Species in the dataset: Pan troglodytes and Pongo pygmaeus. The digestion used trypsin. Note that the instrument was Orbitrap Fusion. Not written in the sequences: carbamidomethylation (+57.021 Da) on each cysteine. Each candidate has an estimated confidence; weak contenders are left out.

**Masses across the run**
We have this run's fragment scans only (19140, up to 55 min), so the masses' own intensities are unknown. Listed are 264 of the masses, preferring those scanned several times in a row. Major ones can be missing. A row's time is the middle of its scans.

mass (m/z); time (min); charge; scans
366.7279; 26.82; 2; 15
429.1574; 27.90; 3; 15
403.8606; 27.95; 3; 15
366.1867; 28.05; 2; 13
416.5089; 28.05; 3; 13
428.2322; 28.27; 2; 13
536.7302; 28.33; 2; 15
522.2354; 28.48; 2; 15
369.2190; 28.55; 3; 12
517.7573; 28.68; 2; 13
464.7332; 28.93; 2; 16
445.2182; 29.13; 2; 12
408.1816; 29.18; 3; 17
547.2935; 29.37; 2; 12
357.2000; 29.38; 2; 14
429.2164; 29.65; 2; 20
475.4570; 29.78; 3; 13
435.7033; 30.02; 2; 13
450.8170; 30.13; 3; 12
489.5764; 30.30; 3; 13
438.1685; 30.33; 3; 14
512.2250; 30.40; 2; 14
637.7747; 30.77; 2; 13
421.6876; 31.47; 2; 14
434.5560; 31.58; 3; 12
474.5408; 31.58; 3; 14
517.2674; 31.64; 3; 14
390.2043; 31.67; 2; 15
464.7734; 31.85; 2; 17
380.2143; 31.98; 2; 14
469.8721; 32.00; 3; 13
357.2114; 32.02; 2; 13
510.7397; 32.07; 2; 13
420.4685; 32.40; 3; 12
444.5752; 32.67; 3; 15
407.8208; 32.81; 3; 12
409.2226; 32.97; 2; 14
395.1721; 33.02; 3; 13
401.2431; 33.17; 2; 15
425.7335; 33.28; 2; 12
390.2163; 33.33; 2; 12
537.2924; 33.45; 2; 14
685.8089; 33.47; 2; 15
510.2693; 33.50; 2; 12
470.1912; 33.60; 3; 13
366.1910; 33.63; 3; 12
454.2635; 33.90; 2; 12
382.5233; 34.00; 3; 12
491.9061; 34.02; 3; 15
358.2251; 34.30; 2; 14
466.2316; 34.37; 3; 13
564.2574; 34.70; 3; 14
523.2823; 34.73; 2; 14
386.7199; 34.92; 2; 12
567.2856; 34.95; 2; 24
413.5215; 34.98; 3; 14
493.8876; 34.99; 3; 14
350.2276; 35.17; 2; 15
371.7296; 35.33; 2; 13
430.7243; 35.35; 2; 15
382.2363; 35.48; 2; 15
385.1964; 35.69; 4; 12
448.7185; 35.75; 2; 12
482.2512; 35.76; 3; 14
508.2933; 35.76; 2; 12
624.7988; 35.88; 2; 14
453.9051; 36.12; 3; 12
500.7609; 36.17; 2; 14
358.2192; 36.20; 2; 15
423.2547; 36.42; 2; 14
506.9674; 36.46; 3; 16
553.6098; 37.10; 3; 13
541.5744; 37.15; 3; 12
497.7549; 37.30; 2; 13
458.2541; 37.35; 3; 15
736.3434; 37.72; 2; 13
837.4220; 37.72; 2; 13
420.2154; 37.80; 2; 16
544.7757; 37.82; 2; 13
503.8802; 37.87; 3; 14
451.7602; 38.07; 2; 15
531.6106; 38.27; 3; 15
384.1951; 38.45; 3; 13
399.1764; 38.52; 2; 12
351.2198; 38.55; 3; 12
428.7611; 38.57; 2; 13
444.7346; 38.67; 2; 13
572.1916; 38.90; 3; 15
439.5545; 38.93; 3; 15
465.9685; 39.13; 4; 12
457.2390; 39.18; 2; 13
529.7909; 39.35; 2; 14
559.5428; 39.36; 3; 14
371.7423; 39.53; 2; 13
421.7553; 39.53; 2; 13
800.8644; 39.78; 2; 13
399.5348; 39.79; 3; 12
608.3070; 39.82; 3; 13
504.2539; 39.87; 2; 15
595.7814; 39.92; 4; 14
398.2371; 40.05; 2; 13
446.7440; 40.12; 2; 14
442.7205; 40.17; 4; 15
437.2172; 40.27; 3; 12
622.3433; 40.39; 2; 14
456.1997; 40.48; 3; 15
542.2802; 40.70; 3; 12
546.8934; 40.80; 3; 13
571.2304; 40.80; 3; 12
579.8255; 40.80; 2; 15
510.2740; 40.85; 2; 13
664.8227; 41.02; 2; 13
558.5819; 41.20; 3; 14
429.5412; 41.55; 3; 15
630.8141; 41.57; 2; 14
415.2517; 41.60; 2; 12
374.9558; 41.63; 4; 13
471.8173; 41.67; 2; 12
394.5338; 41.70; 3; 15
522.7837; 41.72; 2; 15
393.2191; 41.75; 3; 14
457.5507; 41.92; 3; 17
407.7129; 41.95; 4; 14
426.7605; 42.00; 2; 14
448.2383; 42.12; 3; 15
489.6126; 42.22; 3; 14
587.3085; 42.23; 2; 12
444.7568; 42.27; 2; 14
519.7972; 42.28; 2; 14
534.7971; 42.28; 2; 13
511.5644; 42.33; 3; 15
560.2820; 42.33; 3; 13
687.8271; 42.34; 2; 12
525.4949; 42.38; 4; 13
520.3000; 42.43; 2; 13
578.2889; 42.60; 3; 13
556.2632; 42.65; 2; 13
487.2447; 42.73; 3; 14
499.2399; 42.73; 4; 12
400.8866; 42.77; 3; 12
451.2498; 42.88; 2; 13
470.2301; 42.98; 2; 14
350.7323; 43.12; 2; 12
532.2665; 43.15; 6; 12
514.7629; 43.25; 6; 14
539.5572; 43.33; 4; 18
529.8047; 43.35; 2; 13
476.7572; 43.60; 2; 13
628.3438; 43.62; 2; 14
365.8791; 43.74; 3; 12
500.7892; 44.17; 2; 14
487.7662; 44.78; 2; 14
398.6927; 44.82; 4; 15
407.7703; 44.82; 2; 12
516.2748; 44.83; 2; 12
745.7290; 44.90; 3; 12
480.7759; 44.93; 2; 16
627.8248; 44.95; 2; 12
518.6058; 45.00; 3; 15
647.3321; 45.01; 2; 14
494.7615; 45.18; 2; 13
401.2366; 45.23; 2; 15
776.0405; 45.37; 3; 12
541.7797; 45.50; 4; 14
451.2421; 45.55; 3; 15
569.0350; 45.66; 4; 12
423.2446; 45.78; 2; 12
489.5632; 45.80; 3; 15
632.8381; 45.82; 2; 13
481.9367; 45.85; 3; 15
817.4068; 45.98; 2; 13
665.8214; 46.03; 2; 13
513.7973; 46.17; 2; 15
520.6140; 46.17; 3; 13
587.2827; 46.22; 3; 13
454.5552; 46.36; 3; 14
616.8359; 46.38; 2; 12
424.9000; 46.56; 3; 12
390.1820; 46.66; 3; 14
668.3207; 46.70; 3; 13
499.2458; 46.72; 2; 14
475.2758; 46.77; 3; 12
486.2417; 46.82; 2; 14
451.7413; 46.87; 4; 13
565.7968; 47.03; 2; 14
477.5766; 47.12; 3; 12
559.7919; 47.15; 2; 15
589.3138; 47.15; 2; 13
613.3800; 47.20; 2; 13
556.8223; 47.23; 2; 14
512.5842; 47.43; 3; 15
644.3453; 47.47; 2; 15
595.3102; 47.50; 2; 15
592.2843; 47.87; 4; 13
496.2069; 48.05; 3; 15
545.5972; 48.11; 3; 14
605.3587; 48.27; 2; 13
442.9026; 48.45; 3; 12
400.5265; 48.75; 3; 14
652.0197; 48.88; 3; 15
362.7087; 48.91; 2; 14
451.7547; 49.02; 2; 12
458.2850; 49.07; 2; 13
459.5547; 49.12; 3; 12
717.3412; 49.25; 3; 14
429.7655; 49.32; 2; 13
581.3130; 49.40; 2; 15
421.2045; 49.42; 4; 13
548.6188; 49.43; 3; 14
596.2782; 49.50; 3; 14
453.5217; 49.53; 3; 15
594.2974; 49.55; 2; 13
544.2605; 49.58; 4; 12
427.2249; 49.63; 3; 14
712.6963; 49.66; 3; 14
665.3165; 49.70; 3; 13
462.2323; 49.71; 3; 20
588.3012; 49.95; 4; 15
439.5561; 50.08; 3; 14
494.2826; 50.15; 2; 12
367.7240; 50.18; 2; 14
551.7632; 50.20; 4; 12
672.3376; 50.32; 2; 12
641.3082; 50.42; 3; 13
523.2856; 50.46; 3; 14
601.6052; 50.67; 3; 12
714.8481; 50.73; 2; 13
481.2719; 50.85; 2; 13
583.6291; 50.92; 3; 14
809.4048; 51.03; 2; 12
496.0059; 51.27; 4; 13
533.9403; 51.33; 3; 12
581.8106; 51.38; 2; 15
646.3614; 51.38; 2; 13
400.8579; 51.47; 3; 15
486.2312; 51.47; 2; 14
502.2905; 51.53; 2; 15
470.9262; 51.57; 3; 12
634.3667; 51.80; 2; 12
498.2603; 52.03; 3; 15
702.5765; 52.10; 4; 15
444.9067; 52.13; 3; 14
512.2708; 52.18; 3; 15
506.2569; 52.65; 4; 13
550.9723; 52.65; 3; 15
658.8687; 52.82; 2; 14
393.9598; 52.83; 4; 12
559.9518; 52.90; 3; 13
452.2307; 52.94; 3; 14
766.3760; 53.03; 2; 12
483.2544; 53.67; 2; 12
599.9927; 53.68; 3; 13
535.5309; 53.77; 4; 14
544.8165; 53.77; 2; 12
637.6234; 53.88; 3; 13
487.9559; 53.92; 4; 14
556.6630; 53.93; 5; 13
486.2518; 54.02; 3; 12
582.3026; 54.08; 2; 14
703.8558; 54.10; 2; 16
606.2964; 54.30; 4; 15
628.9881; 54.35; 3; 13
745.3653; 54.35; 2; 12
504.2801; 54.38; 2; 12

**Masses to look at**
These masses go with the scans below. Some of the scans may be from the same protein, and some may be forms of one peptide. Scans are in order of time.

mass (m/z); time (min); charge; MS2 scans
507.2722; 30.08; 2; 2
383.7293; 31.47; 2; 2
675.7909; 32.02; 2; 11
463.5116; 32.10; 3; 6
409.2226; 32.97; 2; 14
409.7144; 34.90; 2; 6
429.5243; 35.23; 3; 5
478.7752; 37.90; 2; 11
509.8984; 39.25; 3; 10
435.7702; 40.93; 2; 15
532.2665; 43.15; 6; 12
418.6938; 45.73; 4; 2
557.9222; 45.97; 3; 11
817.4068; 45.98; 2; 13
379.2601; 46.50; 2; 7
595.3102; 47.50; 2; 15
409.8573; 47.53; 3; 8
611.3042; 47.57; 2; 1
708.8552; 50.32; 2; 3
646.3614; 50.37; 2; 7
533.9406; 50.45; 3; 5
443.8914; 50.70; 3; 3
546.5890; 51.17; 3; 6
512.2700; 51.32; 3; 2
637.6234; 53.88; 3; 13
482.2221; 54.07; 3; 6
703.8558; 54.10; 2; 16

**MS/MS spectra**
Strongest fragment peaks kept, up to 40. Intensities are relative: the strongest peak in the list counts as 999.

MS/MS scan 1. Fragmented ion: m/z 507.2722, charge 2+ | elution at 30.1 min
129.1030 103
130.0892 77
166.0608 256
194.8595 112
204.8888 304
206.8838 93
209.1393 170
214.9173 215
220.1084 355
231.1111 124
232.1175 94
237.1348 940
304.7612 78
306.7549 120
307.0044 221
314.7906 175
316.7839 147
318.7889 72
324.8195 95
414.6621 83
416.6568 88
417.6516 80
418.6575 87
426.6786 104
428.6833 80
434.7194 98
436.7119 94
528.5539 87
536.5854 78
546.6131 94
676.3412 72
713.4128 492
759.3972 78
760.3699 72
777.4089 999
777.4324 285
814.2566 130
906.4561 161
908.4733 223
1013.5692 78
Fragment ions: none made
Top candidate: no peptide assigned

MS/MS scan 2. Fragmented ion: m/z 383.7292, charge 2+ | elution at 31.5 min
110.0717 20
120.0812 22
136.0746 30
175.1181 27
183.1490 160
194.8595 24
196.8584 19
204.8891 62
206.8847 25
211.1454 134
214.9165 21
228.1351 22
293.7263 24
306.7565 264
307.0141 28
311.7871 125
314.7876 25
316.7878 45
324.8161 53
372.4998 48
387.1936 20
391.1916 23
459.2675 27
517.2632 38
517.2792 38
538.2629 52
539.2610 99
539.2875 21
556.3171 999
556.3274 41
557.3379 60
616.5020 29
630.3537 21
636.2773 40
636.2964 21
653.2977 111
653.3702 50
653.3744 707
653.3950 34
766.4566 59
Fragment ions: 175.12 = y1 +R, 459.27 = y4 +NAV, 556.32 = y5 +P, 653.37 = y6 +P, 211.15 = b2 +LP, 539.29 = y5-17, 183.15 = a2, 766.46 = precursor
Top candidate: LPPNAVR
Reliability: 60%
Other contenders: LPPGAGVR (confidence 30%)

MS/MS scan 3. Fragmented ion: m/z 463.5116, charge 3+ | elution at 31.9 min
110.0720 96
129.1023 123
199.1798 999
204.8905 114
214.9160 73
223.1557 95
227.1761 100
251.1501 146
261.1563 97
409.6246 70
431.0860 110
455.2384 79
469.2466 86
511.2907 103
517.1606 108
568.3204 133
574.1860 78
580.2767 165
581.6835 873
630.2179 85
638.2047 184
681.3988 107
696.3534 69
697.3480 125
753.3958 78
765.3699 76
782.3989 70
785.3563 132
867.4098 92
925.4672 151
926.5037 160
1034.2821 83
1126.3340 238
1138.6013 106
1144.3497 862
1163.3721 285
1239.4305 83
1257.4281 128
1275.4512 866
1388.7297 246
Fragment ions: none made
Top candidate: none found

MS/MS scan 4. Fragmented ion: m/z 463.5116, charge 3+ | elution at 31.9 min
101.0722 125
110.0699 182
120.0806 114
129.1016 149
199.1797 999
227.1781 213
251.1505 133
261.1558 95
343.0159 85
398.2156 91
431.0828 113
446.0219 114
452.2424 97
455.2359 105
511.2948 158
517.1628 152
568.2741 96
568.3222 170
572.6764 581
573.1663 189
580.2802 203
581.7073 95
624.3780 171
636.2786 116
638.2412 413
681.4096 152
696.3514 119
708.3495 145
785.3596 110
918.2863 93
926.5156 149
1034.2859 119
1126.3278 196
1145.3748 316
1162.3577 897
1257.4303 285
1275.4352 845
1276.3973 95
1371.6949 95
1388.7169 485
Fragment ions: 636.28 = y5, 918.29 = y7 +DE[Cation:Ca], 517.16 = y8^2 +D, 1162.36 = y9 +E, 1275.44 = y10 +I, 227.18 = b2 +LI, 129.10 = y1-18, 572.68 = y9-18^2, 573.17 = y9-17^2, 1257.43 = y10-18, 199.18 = a2
Top candidate: LIEDDENSQCK + a calcium ion in place of two protons (+37.947 Da) (site open)
Reliability: 90%
Other contenders: none

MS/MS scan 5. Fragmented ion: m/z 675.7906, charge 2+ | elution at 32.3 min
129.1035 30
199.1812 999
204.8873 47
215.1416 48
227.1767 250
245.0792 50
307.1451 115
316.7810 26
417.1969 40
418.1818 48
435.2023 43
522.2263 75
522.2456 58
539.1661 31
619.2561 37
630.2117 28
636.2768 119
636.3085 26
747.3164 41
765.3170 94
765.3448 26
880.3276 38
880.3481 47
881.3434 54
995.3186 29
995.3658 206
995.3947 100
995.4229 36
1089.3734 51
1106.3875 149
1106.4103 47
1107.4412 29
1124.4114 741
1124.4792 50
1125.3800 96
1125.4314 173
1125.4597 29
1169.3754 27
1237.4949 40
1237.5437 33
Against scan 4, the neutral mass is about 37.95 Da lighter. Recurring here: scan 4's b2 and y5. Moved by the same mass: that scan's y7 to 880.35, y9 to 1124.41, y10 to 1237.49.
Fragment ions: 307.15 = y2 +CK, 435.20 = y3 +Q, 522.23 = y4 +S, 636.28 = y5 +N, 765.32 = y6 +E, 880.35 = y7 +D, 995.37 = y8 +D, 1124.41 = y9 +E, 1237.49 = y10 +I, 619.26 = y10^2, 227.18 = b2 +LI, 129.10 = y1-18, 418.18 = y3-17, 747.32 = y6-18, 1106.41 = y9-18, 199.18 = a2, 245.08 = internal ED
Top candidate: LIEDDENSQCK
Reliability: 99%
Other contenders: none

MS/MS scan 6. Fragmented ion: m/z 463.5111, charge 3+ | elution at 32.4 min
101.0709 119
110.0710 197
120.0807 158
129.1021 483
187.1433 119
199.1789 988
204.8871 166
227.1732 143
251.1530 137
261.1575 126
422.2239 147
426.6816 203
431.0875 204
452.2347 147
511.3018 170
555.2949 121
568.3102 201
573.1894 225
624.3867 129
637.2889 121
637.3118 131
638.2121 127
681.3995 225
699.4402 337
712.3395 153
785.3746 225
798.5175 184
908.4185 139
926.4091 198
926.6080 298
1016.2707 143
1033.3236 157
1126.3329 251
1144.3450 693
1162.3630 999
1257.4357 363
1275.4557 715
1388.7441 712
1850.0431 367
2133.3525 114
Fragment ions: 1033.32 = y8, 1162.36 = y9 +E, 1275.46 = y10 +I, 227.17 = b2 +LI, 129.10 = y1-18, 1144.35 = y9-18, 1257.44 = y10-18, 199.18 = a2, 101.07 = imm(Q)
Top candidate: LIEDDENSQCK plus a calcium ion in place of two protons (+37.947 Da), site not determined
Reliability: 30%
Other contenders: another sequence or form (confidence 70%)

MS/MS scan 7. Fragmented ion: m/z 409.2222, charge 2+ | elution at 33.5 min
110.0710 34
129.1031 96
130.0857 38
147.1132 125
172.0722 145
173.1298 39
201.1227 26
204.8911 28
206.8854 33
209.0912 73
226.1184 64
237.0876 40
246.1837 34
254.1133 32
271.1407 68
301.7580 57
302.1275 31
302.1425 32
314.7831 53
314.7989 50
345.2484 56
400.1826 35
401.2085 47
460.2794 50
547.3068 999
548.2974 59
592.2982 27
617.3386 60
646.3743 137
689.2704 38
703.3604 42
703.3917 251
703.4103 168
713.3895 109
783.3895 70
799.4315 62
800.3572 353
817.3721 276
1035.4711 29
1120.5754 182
Fragment ions: 147.11 = y1 +K, 246.18 = y2 +V, 345.25 = y3 +V, 460.28 = y4 +D, 547.31 = y5 +S, 646.37 = y6 +V, 703.39 = y7 +G, 172.07 = b2 +NG, 271.14 = b3 +V, 129.10 = y1-18, 130.09 = y1-17, 254.11 = b3-17
Top candidate: NGVSDVVK
Reliability: 99%
Other contenders: none

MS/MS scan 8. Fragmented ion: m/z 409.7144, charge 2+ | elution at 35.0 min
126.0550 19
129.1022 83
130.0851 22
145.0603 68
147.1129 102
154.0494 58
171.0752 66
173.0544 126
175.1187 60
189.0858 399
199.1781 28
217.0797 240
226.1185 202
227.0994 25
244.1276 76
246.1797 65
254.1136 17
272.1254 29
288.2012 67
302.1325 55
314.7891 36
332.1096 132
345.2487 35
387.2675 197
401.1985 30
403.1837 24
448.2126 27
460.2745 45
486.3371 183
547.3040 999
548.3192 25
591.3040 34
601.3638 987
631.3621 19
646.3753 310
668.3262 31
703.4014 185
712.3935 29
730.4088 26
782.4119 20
Compared with scan 7, this peptide measures about 0.98 Da heavier. Shared peaks include scan 7's y1, y2, y3, y4, y5, y6 and y7. Moved by the same mass: that scan's b2 to 173.05, b3 to 272.13.
Fragment ions: 147.11 = y1 +K, 246.18 = y2 +V, 345.25 = y3 +V, 460.27 = y4 +D, 547.30 = y5 +S, 646.38 = y6 +V, 703.40 = y7 +G, 173.05 = b2 +N[Deamidated]G, 272.13 = b3 +V, 129.10 = y1-18, 130.09 = y1-17, 254.11 = b3-18, 145.06 = a2, 244.13 = a3, 401.20 = precursor-17^2, 302.13 = internal VSD
Top candidate: N[Deamidated]GVSDVVK
Reliability: 99%
Other contenders: none

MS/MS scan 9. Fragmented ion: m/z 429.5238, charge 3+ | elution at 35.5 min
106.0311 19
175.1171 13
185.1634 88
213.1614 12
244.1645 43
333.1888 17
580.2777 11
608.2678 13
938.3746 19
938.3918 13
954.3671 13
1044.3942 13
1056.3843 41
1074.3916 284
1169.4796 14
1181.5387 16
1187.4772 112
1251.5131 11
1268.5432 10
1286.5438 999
Fragment ions: 175.12 = y1 +R, 333.19 = y3 +SA, 1074.39 = y10, 1187.48 = y11 +I, 213.16 = b2 +VI, 954.37 = b9, 1056.38 = y10-18, 1169.48 = y11-18, 185.16 = a2, 1286.54 = precursor
Top candidate: VIGSGCNLDSAR and a potassium ion in place of a proton (+37.956 Da), position not fixed by the fragments
Reliability: 35%
Other contenders: another sequence or form (confidence 65%)

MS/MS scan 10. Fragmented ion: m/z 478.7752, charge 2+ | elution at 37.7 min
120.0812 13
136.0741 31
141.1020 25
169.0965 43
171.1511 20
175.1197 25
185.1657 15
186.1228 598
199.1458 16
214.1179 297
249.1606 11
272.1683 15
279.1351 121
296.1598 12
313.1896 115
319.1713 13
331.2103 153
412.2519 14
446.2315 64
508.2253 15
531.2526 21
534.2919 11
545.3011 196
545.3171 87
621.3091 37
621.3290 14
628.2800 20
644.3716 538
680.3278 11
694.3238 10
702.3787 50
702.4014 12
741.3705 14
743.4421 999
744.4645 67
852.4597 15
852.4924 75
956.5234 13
Fragment ions: 175.12 = y1 +R, 331.21 = y3 +GV, 446.23 = y4 +D, 545.30 = y5 +V, 644.37 = y6 +V, 743.44 = y7 +V, 214.12 = b2 +NV, 313.19 = b3 +V, 412.25 = b4 +V, 296.16 = b3-17, 186.12 = a2, 199.15 = internal VV
Top candidate: NVVVVDGVR
Reliability: 99%
Other contenders: none

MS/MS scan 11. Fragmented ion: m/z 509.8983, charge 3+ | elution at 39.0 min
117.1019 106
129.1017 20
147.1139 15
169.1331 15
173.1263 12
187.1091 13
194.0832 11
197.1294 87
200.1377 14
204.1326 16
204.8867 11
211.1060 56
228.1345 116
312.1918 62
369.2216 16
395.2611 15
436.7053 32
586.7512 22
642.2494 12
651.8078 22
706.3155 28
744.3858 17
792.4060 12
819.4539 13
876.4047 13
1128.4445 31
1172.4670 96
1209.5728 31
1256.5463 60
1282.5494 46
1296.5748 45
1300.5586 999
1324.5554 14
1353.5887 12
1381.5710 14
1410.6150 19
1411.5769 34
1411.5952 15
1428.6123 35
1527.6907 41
Fragment ions: none made
Top candidate: unidentified

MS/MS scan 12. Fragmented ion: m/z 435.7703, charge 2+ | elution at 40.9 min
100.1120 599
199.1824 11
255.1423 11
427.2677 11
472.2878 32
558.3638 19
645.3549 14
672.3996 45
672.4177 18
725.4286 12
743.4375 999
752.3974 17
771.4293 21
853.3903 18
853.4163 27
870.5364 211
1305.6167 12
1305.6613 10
Fragment ions: 558.36 = y6, 427.27 = precursor-17^2, 870.54 = precursor
Top candidate: VNVAGVALK
Reliability: 50%
Other contenders: another sequence or form (confidence 50%)

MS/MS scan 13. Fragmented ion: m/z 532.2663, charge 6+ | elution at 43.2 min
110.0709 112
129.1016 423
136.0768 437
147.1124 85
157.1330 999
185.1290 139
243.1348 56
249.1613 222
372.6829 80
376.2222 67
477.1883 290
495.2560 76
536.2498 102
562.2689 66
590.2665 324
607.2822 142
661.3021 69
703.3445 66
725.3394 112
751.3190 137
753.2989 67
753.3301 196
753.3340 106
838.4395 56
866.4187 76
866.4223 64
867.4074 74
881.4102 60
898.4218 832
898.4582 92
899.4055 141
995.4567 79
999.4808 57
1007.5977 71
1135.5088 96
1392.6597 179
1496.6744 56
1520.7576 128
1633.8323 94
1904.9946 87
Fragment ions: none made
Top candidate: no peptide assigned

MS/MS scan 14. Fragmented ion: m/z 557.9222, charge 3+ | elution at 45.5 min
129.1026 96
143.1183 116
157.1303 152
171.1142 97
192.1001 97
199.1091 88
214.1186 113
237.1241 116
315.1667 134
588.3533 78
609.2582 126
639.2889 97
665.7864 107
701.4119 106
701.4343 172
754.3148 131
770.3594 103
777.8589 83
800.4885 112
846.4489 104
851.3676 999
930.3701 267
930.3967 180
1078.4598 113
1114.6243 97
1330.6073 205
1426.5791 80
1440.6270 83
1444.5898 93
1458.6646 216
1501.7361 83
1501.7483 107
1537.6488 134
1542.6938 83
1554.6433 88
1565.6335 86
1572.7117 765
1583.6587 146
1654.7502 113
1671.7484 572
Fragment ions: none made
Top candidate: not identified

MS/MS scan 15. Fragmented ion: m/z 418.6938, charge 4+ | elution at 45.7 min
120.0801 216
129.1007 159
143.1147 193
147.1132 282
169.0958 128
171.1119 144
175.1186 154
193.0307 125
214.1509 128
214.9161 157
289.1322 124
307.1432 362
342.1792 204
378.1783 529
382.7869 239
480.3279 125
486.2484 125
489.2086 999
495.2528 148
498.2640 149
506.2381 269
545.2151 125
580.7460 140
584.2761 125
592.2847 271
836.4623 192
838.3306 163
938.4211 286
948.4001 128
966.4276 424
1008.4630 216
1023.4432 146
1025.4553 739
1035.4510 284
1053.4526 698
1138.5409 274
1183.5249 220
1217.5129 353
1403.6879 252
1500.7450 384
Fragment ions: 147.11 = y1 +K, 307.14 = y2 +C, 378.18 = y3 +A, 506.24 = y4 +Q, 580.75 = y10^2, 1217.51 = y11 +G, 342.18 = b3 +VNQ, 966.43 = b9, 1053.45 = b10 +S, 129.10 = y1-18, 289.13 = y2-18, 489.21 = y4-17, 495.25 = b5-17, 948.40 = b9-18, 1035.45 = b10-18, 938.42 = a9, 1025.46 = a10, 171.11 = internal IG
Top candidate: VNQIGSVTESLQACK and a calcium ion in place of two protons (+37.947 Da), position not fixed by the fragments
Reliability: 75%
Other contenders: VNQIGSVTESIQACK, carrying a calcium ion in place of two protons (+37.947 Da) at an undetermined site (confidence 15%)

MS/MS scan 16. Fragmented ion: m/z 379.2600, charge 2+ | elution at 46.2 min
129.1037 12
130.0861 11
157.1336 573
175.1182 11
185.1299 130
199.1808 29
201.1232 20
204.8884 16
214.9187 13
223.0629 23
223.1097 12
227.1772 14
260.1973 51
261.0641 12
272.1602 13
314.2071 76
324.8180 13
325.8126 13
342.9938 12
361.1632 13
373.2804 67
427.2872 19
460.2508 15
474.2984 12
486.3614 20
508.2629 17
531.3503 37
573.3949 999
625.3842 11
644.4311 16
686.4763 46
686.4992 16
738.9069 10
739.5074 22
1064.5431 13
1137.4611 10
Fragment ions: 260.20 = y2 +LK, 373.28 = y3 +L, 486.36 = y4 +I, 573.39 = y5 +S, 686.48 = y6 +I, 185.13 = b2 +AI, 272.16 = b3 +S, 129.10 = y1-18, 130.09 = y1-17, 157.13 = a2, 199.18 = internal IL-28, 201.12 = internal IS, 227.18 = internal IL, 314.21 = internal ISI
Top candidate: AISILLK
Reliability: 95%
Other contenders: none

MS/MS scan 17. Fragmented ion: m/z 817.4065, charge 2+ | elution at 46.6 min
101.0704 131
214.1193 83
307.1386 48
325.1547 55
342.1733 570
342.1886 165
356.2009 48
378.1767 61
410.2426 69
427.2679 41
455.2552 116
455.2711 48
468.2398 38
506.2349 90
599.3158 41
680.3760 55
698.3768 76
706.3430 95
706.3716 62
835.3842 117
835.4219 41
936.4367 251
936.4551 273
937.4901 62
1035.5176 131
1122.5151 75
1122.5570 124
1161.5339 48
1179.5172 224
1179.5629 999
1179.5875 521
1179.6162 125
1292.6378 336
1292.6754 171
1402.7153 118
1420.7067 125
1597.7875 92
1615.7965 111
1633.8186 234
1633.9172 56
Fragment ions: 307.14 = y2 +CK, 378.18 = y3 +A, 506.23 = y4 +Q, 706.34 = y6 +SL, 835.38 = y7 +E, 936.44 = y8 +T, 1035.52 = y9 +V, 1122.56 = y10 +S, 1179.56 = y11 +G, 1292.64 = y12 +I, 1420.71 = y13 +Q, 214.12 = b2 +VN, 342.17 = b3 +Q, 455.26 = b4 +I, 599.32 = b6 +GS, 698.38 = b7 +V, 1161.53 = y11-18, 1402.72 = y13-18, 325.15 = b3-17, 680.38 = b7-18, 101.07 = imm(Q)
Top candidate: VNQIGSVTESLQACK
Reliability: 80%
Other contenders: VNQIGSVTESIQACK (confidence 20%)

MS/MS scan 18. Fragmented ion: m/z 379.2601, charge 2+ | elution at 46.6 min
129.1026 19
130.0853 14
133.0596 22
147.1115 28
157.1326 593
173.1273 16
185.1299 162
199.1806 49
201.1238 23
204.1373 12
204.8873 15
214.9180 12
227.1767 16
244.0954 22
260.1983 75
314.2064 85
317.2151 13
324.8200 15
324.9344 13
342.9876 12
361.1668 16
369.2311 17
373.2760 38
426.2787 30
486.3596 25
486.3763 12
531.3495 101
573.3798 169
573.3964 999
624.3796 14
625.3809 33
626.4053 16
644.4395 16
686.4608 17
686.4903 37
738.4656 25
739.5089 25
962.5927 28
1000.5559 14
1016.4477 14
Same precursor as scan 16 and at about the same time. Recurring here: scan 16's b2, y2, y3, y4, y5 and y6.
Fragment ions: 147.11 = y1 +K, 260.20 = y2 +L, 373.28 = y3 +L, 486.36 = y4 +I, 573.40 = y5 +S, 686.49 = y6 +I, 185.13 = b2 +AI, 129.10 = y1-18, 130.09 = y1-17, 157.13 = a2, 173.13 = internal IS-28, 199.18 = internal IL-28, 201.12 = internal IS, 227.18 = internal IL, 314.21 = internal ISI
Top candidate: AISILLK
Reliability: 95%
Other contenders: none

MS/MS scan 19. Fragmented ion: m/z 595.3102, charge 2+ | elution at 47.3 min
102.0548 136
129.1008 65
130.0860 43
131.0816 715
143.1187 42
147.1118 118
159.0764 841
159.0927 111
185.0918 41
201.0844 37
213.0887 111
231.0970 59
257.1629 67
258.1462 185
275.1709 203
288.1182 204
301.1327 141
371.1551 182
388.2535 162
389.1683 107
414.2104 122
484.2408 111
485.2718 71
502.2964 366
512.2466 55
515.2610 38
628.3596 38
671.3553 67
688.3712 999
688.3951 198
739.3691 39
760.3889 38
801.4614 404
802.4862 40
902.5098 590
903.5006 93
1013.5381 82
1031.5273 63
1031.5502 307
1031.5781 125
Fragment ions: 147.11 = y1 +K, 275.17 = y2 +Q, 388.25 = y3 +I, 502.30 = y4 +N, 688.37 = y5 +W, 801.46 = y6 +L, 902.51 = y7 +T, 1031.55 = y8 +E, 159.08 = b2 +SA, 288.12 = b3 +E, 389.17 = b4 +T, 129.10 = y1-18, 130.09 = y1-17, 258.15 = y2-17, 485.27 = y4-17, 671.36 = y5-17, 1013.54 = y8-18, 371.16 = b4-18, 484.24 = b5-18, 131.08 = a2, 213.09 = internal ET-18, 231.10 = internal ET, 414.21 = internal LWN, 515.26 = internal TLWN, 102.05 = imm(E), 159.09 = imm(W)
Top candidate: SAETLWNIQK
Reliability: 99%
Other contenders: none

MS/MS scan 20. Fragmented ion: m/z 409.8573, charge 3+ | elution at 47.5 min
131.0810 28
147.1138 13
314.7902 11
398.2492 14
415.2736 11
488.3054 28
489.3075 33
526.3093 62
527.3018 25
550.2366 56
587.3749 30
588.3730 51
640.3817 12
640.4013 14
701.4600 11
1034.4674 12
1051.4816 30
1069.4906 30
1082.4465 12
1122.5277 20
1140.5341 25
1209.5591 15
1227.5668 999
Fragment ions: 147.11 = y1 +K, 1069.49 = y8, 1140.53 = y9 +A, 1051.48 = y8-18, 1122.53 = y9-18, 131.08 = a2, 1227.57 = precursor
Top candidate: SAETLWNIQK with a calcium ion in place of two protons (+37.947 Da); the site is not settled
Reliability: 40%
Other contenders: another sequence or form (confidence 60%)

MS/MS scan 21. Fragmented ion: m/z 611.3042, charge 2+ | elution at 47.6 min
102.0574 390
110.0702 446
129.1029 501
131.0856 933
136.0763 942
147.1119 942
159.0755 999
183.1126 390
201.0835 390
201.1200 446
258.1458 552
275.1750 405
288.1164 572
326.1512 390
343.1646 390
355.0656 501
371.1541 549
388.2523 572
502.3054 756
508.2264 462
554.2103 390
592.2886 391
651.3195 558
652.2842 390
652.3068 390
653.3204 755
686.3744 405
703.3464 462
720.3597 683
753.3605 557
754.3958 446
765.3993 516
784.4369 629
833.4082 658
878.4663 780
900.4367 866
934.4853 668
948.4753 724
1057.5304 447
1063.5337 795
Against scan 19, this peptide measures about 31.99 Da heavier. Shared peaks include scan 19's b2, b3, y1 and y3. Moved by the same mass: scan 19's y5 to 720.36, y7 to 934.49, y8 to 1063.53.
Fragment ions: 147.11 = y1 +K, 388.25 = y3 +IQ, 720.36 = y5 +W[Dioxidation]N, 934.49 = y7 +TL, 1063.53 = y8 +E, 159.08 = b2 +SA, 288.12 = b3 +E, 129.10 = y1-18, 258.15 = y2-17, 371.15 = b4-18
Top candidate: SAETLW[Dioxidation]NIQK
Reliability: 90%
Other contenders: none

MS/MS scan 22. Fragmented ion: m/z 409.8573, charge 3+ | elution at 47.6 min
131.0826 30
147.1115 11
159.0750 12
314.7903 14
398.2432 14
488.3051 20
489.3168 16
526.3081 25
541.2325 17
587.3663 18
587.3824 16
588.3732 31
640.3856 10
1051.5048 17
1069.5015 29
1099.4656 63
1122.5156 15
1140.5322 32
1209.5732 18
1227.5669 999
Fragment ions: 147.11 = y1 +K, 1069.50 = y8, 1140.53 = y9 +A, 159.08 = b2 +SA, 1051.50 = y8-18, 1122.52 = y9-18, 131.08 = a2, 1227.57 = precursor
Top candidate: SAETLWNIQK plus a calcium ion in place of two protons (+37.947 Da), site not determined
Reliability: 40%
Other contenders: another sequence or form (confidence 60%)

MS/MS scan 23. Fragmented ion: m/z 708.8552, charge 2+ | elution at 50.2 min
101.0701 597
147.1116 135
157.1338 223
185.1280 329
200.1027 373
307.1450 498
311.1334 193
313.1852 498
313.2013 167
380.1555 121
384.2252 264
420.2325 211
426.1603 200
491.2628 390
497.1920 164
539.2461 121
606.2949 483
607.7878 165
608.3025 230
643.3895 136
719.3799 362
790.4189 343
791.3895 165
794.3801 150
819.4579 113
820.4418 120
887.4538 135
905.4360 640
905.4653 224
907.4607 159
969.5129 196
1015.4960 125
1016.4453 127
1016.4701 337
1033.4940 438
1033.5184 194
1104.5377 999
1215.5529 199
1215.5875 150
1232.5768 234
Fragment ions: 147.11 = y1 +K, 307.15 = y2 +C, 420.23 = y3 +L, 491.26 = y4 +A, 606.29 = y5 +D, 719.38 = y6 +L, 790.42 = y7 +A, 905.44 = y8 +D, 1033.49 = y9 +Q, 1104.54 = y10 +A, 1232.58 = y11 +Q, 185.13 = b2 +LA, 313.19 = b3 +Q, 384.23 = b4 +A, 1015.50 = y9-18, 1016.47 = y9-17, 1215.55 = y11-17, 607.79 = y11-18^2, 157.13 = a2, 200.10 = internal AQ, 101.07 = imm(Q)
Top candidate: LAQAQDALDALCK
Reliability: 99%
Other contenders: none

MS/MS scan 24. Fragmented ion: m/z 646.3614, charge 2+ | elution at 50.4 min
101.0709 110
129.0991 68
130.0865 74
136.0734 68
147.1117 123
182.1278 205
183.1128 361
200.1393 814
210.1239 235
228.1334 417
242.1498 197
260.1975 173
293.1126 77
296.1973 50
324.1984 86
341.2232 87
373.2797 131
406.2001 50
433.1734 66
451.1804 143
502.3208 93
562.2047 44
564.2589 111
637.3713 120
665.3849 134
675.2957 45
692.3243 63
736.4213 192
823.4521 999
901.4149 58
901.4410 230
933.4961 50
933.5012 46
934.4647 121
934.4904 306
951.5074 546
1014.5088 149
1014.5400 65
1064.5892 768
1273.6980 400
Fragment ions: 147.11 = y1 +K, 260.20 = y2 +I, 373.28 = y3 +I, 502.32 = y4 +E, 665.38 = y5 +Y, 736.42 = y6 +A, 823.45 = y7 +S, 951.51 = y8 +Q, 1064.59 = y9 +I, 228.13 = b2 +QV, 130.09 = y1-17, 933.50 = y8-18, 934.49 = y8-17, 210.12 = b2-18, 901.44 = b8-18, 101.07 = a1, 200.14 = a2, 242.15 = internal IQ, 293.11 = internal YE, 451.18 = internal SAYE, 136.07 = imm(Y)
Top candidate: QVIQSAYEIIK
Reliability: 99%
Other contenders: none

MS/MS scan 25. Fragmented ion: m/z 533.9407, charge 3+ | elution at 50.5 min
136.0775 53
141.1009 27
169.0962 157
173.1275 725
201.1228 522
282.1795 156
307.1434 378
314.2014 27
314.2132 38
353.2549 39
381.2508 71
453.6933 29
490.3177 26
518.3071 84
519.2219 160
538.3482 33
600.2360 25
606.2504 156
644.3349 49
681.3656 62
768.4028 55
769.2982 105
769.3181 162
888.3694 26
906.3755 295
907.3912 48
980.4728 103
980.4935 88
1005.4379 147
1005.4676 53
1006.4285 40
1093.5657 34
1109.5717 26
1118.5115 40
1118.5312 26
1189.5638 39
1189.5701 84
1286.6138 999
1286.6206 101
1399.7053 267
Fragment ions: 307.14 = y2 +CK, 519.22 = y4 +PD, 606.25 = y5 +S, 769.32 = y6 +Y, 906.38 = y7 +H, 453.69 = y7^2, 1005.44 = y8 +V, 1118.53 = y9 +I, 1189.57 = y10 +A, 1286.62 = y11 +P, 1399.71 = y12 +I, 201.12 = b2 +SI, 888.37 = y7-18, 173.13 = a2, 141.10 = internal PA-28, 169.10 = internal PA, 282.18 = internal IPA, 381.25 = internal PAIV, 518.31 = internal PAIVH, 136.08 = imm(Y)
Top candidate: SIIPAIVHYSPDCK
Reliability: 99%
Other contenders: none

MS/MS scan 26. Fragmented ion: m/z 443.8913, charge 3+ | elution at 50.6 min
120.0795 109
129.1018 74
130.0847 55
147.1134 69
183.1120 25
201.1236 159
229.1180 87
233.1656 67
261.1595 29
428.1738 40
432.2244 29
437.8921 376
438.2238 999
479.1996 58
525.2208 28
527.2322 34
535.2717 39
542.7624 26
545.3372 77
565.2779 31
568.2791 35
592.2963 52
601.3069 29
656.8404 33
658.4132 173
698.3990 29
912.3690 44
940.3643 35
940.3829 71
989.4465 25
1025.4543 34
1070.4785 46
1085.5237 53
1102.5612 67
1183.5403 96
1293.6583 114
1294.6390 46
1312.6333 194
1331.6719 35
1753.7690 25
Fragment ions: 147.11 = y1 +K, 989.45 = y8, 1102.56 = y9 +I, 601.31 = y10^2 +V, 1070.48 = b9, 129.10 = y1-18, 130.08 = y1-17, 1085.52 = y9-17, 542.76 = y9-18^2, 592.30 = y10-18^2, 940.36 = b8-17, 437.89 = precursor-18^3, 438.22 = precursor-17^3
Top candidate: QVIQSAYEIIK plus a calcium ion in place of two protons (+37.947 Da), site not determined
Reliability: 90%
Other contenders: none

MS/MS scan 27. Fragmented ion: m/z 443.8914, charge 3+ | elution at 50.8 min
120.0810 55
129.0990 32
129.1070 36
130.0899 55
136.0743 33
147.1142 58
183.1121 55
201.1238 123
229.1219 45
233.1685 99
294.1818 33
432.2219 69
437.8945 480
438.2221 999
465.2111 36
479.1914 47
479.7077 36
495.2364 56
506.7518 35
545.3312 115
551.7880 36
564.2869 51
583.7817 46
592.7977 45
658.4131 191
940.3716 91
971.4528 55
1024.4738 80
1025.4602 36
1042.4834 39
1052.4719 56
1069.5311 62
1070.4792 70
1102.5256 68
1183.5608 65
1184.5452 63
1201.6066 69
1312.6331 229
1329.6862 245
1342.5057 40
Fragment ions: 147.11 = y1 +K, 495.24 = y8^2, 1102.53 = y9 +I, 1201.61 = y10 +V, 1070.48 = b9, 1183.56 = b10 +I, 971.45 = y8-18, 592.80 = y10-17^2, 940.37 = b8-17, 1052.47 = b9-18, 1042.48 = a9, 437.89 = precursor-18^3, 438.22 = precursor-17^3, 136.07 = imm(Y)
Top candidate: QVIQSAYEIIK with a calcium ion in place of two protons (+37.947 Da) (unlocalised)
Reliability: 90%
Other contenders: none

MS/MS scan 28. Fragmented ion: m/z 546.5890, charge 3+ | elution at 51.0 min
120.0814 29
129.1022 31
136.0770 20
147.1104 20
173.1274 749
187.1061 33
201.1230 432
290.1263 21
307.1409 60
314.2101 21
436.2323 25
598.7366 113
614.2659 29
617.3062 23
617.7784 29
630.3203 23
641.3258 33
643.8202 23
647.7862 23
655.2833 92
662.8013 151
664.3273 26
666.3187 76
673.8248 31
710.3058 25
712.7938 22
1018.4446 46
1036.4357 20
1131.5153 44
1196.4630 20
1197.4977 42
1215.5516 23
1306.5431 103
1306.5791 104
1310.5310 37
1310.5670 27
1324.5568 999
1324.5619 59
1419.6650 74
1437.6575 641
Fragment ions: none made
Top candidate: unassigned

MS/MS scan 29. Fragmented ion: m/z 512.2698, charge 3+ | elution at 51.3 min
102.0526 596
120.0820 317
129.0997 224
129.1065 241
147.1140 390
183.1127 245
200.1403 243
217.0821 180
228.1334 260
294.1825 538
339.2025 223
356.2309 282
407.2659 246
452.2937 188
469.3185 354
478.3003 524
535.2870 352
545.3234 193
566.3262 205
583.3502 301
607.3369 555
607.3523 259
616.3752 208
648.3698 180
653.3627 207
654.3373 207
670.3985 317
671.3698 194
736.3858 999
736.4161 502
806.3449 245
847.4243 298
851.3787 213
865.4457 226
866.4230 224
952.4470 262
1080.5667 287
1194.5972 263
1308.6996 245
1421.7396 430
Fragment ions: 147.11 = y1 +K, 294.18 = y2 +F, 407.27 = y3 +L, 478.30 = y4 +A, 607.35 = y5 +E, 736.39 = y6 +E, 865.45 = y7 +E, 952.45 = y8 +S, 356.23 = b3 +KIN, 469.32 = b4 +L, 583.35 = b5 +N, 670.40 = b6 +S, 847.42 = y7-18, 339.20 = b3-17, 452.29 = b4-17, 566.33 = b5-17, 653.36 = b6-17, 200.14 = internal IN-28, 217.08 = internal SE, 228.13 = internal IN, 120.08 = imm(F)
Top candidate: KINLNSEEEALFK
Reliability: 99%
Other contenders: none

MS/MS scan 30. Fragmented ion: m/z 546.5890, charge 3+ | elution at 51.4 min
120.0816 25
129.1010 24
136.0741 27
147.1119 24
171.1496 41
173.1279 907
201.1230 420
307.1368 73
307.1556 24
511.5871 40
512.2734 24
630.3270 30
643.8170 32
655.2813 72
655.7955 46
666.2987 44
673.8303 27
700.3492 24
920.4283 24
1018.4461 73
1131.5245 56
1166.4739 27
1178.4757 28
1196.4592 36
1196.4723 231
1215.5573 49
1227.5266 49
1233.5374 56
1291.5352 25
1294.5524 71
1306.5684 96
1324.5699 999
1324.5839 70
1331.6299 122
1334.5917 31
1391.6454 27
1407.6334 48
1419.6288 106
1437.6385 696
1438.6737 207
Fragment ions: none made
Top candidate: no reliable match

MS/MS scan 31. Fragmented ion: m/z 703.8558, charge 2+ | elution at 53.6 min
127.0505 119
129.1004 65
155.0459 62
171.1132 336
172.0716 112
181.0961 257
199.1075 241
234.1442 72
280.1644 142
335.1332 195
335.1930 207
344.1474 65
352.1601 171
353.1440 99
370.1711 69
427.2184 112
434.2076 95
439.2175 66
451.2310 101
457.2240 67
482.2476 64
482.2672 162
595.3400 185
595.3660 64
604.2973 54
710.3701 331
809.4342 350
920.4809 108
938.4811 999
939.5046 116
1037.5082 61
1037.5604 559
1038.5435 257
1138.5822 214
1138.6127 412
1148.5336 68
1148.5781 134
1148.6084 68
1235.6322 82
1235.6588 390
Fragment ions: 234.14 = y2 +SK, 335.19 = y3 +T, 482.27 = y4 +F, 595.34 = y5 +L, 710.37 = y6 +D, 809.43 = y7 +V, 938.48 = y8 +E, 1037.56 = y9 +V, 1138.61 = y10 +T, 1235.66 = y11 +P, 172.07 = b2 +GN, 370.17 = b4 +PT, 129.10 = y1-18, 920.48 = y8-18, 155.05 = b2-17, 352.16 = b4-18, 353.14 = b4-17, 451.23 = b5-18, 171.11 = internal PT-28, 181.10 = internal PT-18, 199.11 = internal PT, 344.15 = internal EVD, 427.22 = internal PTVE
Top candidate: GNPTVEVDLFTSK
Reliability: 99%
Other contenders: none

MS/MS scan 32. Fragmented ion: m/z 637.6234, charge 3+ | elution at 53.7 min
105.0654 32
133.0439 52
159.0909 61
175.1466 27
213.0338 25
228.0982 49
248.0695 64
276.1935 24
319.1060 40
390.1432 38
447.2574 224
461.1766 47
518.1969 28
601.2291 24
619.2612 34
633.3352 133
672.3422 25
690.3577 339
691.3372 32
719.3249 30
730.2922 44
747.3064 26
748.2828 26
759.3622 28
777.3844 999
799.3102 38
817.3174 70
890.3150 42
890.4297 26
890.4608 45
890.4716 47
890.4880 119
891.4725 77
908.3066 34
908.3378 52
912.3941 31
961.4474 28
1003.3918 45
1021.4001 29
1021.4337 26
Fragment ions: 719.32 = y11^2
Top candidate: NPYVKMYFLPDRSDK, carrying a calcium ion in place of two protons (+37.947 Da) at an undetermined site
Reliability: 40%
Other contenders: MGKSESQM[Oxidation]DITDINTPK (confidence 15%); another sequence or form (confidence 45%)

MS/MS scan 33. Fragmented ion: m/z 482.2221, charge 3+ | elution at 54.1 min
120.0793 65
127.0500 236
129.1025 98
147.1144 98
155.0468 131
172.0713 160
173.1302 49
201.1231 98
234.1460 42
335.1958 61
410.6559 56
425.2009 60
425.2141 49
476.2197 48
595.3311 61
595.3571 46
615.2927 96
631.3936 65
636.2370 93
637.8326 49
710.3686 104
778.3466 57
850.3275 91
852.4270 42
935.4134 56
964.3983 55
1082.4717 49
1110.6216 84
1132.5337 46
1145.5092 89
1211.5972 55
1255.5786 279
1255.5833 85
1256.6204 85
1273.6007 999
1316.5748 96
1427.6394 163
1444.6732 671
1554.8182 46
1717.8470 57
Compared with scan 31, the neutral mass is about 37.95 Da heavier. The peaks in common include that scan's b2, y2, y3 and y6. Moved by the same mass: scan 31's y11 to 1273.60.
Fragment ions: 147.11 = y1 +K, 234.15 = y2 +S, 335.20 = y3 +T, 710.37 = y6 +DLF, 1273.60 = y11, 172.07 = b2 +GN, 636.24 = b6, 850.33 = b8 +VD, 129.10 = y1-18, 1255.58 = y11-18, 155.05 = b2-17, 476.22 = precursor-18^3, 1444.67 = precursor, 173.13 = internal TV-28, 201.12 = internal TV, 120.08 = imm(F)
Top candidate: GNPTVEVDLFTSK plus a calcium ion in place of two protons (+37.947 Da), site not determined
Reliability: 90%
Other contenders: none

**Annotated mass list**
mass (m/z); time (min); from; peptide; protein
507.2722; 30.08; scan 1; not assigned; -
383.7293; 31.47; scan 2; LPPNAVR (uncertain); ECI2, if the peptide is right
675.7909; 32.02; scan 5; LIEDDENSQCK; L-lactate dehydrogenase (A0A2J8P4T8)
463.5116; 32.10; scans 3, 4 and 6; LIEDDENSQCK + a calcium ion in place of two protons (+37.947 Da) (site open); L-lactate dehydrogenase (A0A2J8P4T8)
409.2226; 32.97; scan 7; NGVSDVVK; L-lactate dehydrogenase (A0A2J8P4T8)
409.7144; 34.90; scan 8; N[Deamidated]GVSDVVK; L-lactate dehydrogenase (A0A2J8P4T8)
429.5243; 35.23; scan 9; VIGSGCNLDSAR, carrying a potassium ion in place of a proton (+37.956 Da) at an undetermined site (only a guess); L-lactate dehydrogenase (A0A2J8P4T8) (or a close relative), if the peptide is right
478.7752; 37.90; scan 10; NVVVVDGVR; HADHB
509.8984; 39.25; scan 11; not assigned; -
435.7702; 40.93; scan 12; VNVAGVALK (uncertain); L-lactate dehydrogenase (A0A2J8P4T8), if the peptide is right
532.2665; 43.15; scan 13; not assigned; -
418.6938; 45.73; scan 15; VNQIGSVTESLQACK, carrying a calcium ion in place of two protons (+37.947 Da) at an undetermined site (I or L uncertain); ENO1
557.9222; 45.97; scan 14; not assigned; -
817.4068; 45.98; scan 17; VNQIGSVTESLQACK (I or L uncertain); ENO1
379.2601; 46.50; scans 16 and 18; AISILLK; L-lactate dehydrogenase (A0A2J8P4T8)
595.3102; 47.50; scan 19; SAETLWNIQK; L-lactate dehydrogenase (A0A2J8P4T8)
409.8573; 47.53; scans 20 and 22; SAETLWNIQK, carrying a calcium ion in place of two protons (+37.947 Da) at an undetermined site (only a guess); L-lactate dehydrogenase (A0A2J8P4T8), if the peptide is right
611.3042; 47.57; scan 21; SAETLW[Dioxidation]NIQK; L-lactate dehydrogenase (A0A2J8P4T8)
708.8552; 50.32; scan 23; LAQAQDALDALCK; TEKT2
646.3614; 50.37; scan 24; QVIQSAYEIIK; L-lactate dehydrogenase (A0A2J8P4T8)
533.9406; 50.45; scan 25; SIIPAIVHYSPDCK; L-lactate dehydrogenase (A0A2J8P4T8)
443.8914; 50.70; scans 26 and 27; QVIQSAYEIIK plus a calcium ion in place of two protons (+37.947 Da), site not determined; L-lactate dehydrogenase (A0A2J8P4T8)
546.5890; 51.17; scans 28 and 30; not assigned; -
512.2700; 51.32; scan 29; KINLNSEEEALFK; L-lactate dehydrogenase (A0A2J8P4T8)
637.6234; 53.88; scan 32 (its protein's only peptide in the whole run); NPYVKMYFLPDRSDK, carrying a calcium ion in place of two protons (+37.947 Da) at an undetermined site (only a guess); RIMS1 isoform 10 (A0A2J8PW17), if the peptide is right (rests on one peptide)
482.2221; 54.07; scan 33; GNPTVEVDLFTSK, carrying a calcium ion in place of two protons (+37.947 Da) at an undetermined site; ENO1
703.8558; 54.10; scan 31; GNPTVEVDLFTSK; ENO1

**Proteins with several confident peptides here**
- Scans 4, 5, 7, 8, 16, 18, 19, 21, 24, 25, 26, 27 and 29: 7 peptides of L-lactate dehydrogenase (CK820_G0005636, A0A2J8P4T8). These scans cover residues 12-22, 36-42, 119-132, 233-243, 298-317 and 319-328 of its 332 residues. Scans 6, 9, 12, 20 and 22 may belong here too.
- Scans 15, 17, 31 and 33: 2 peptides of phosphopyruvate hydratase (ENO1, G2HFA5). These scans cover residues 16-28 and 344-358 of its 434 residues.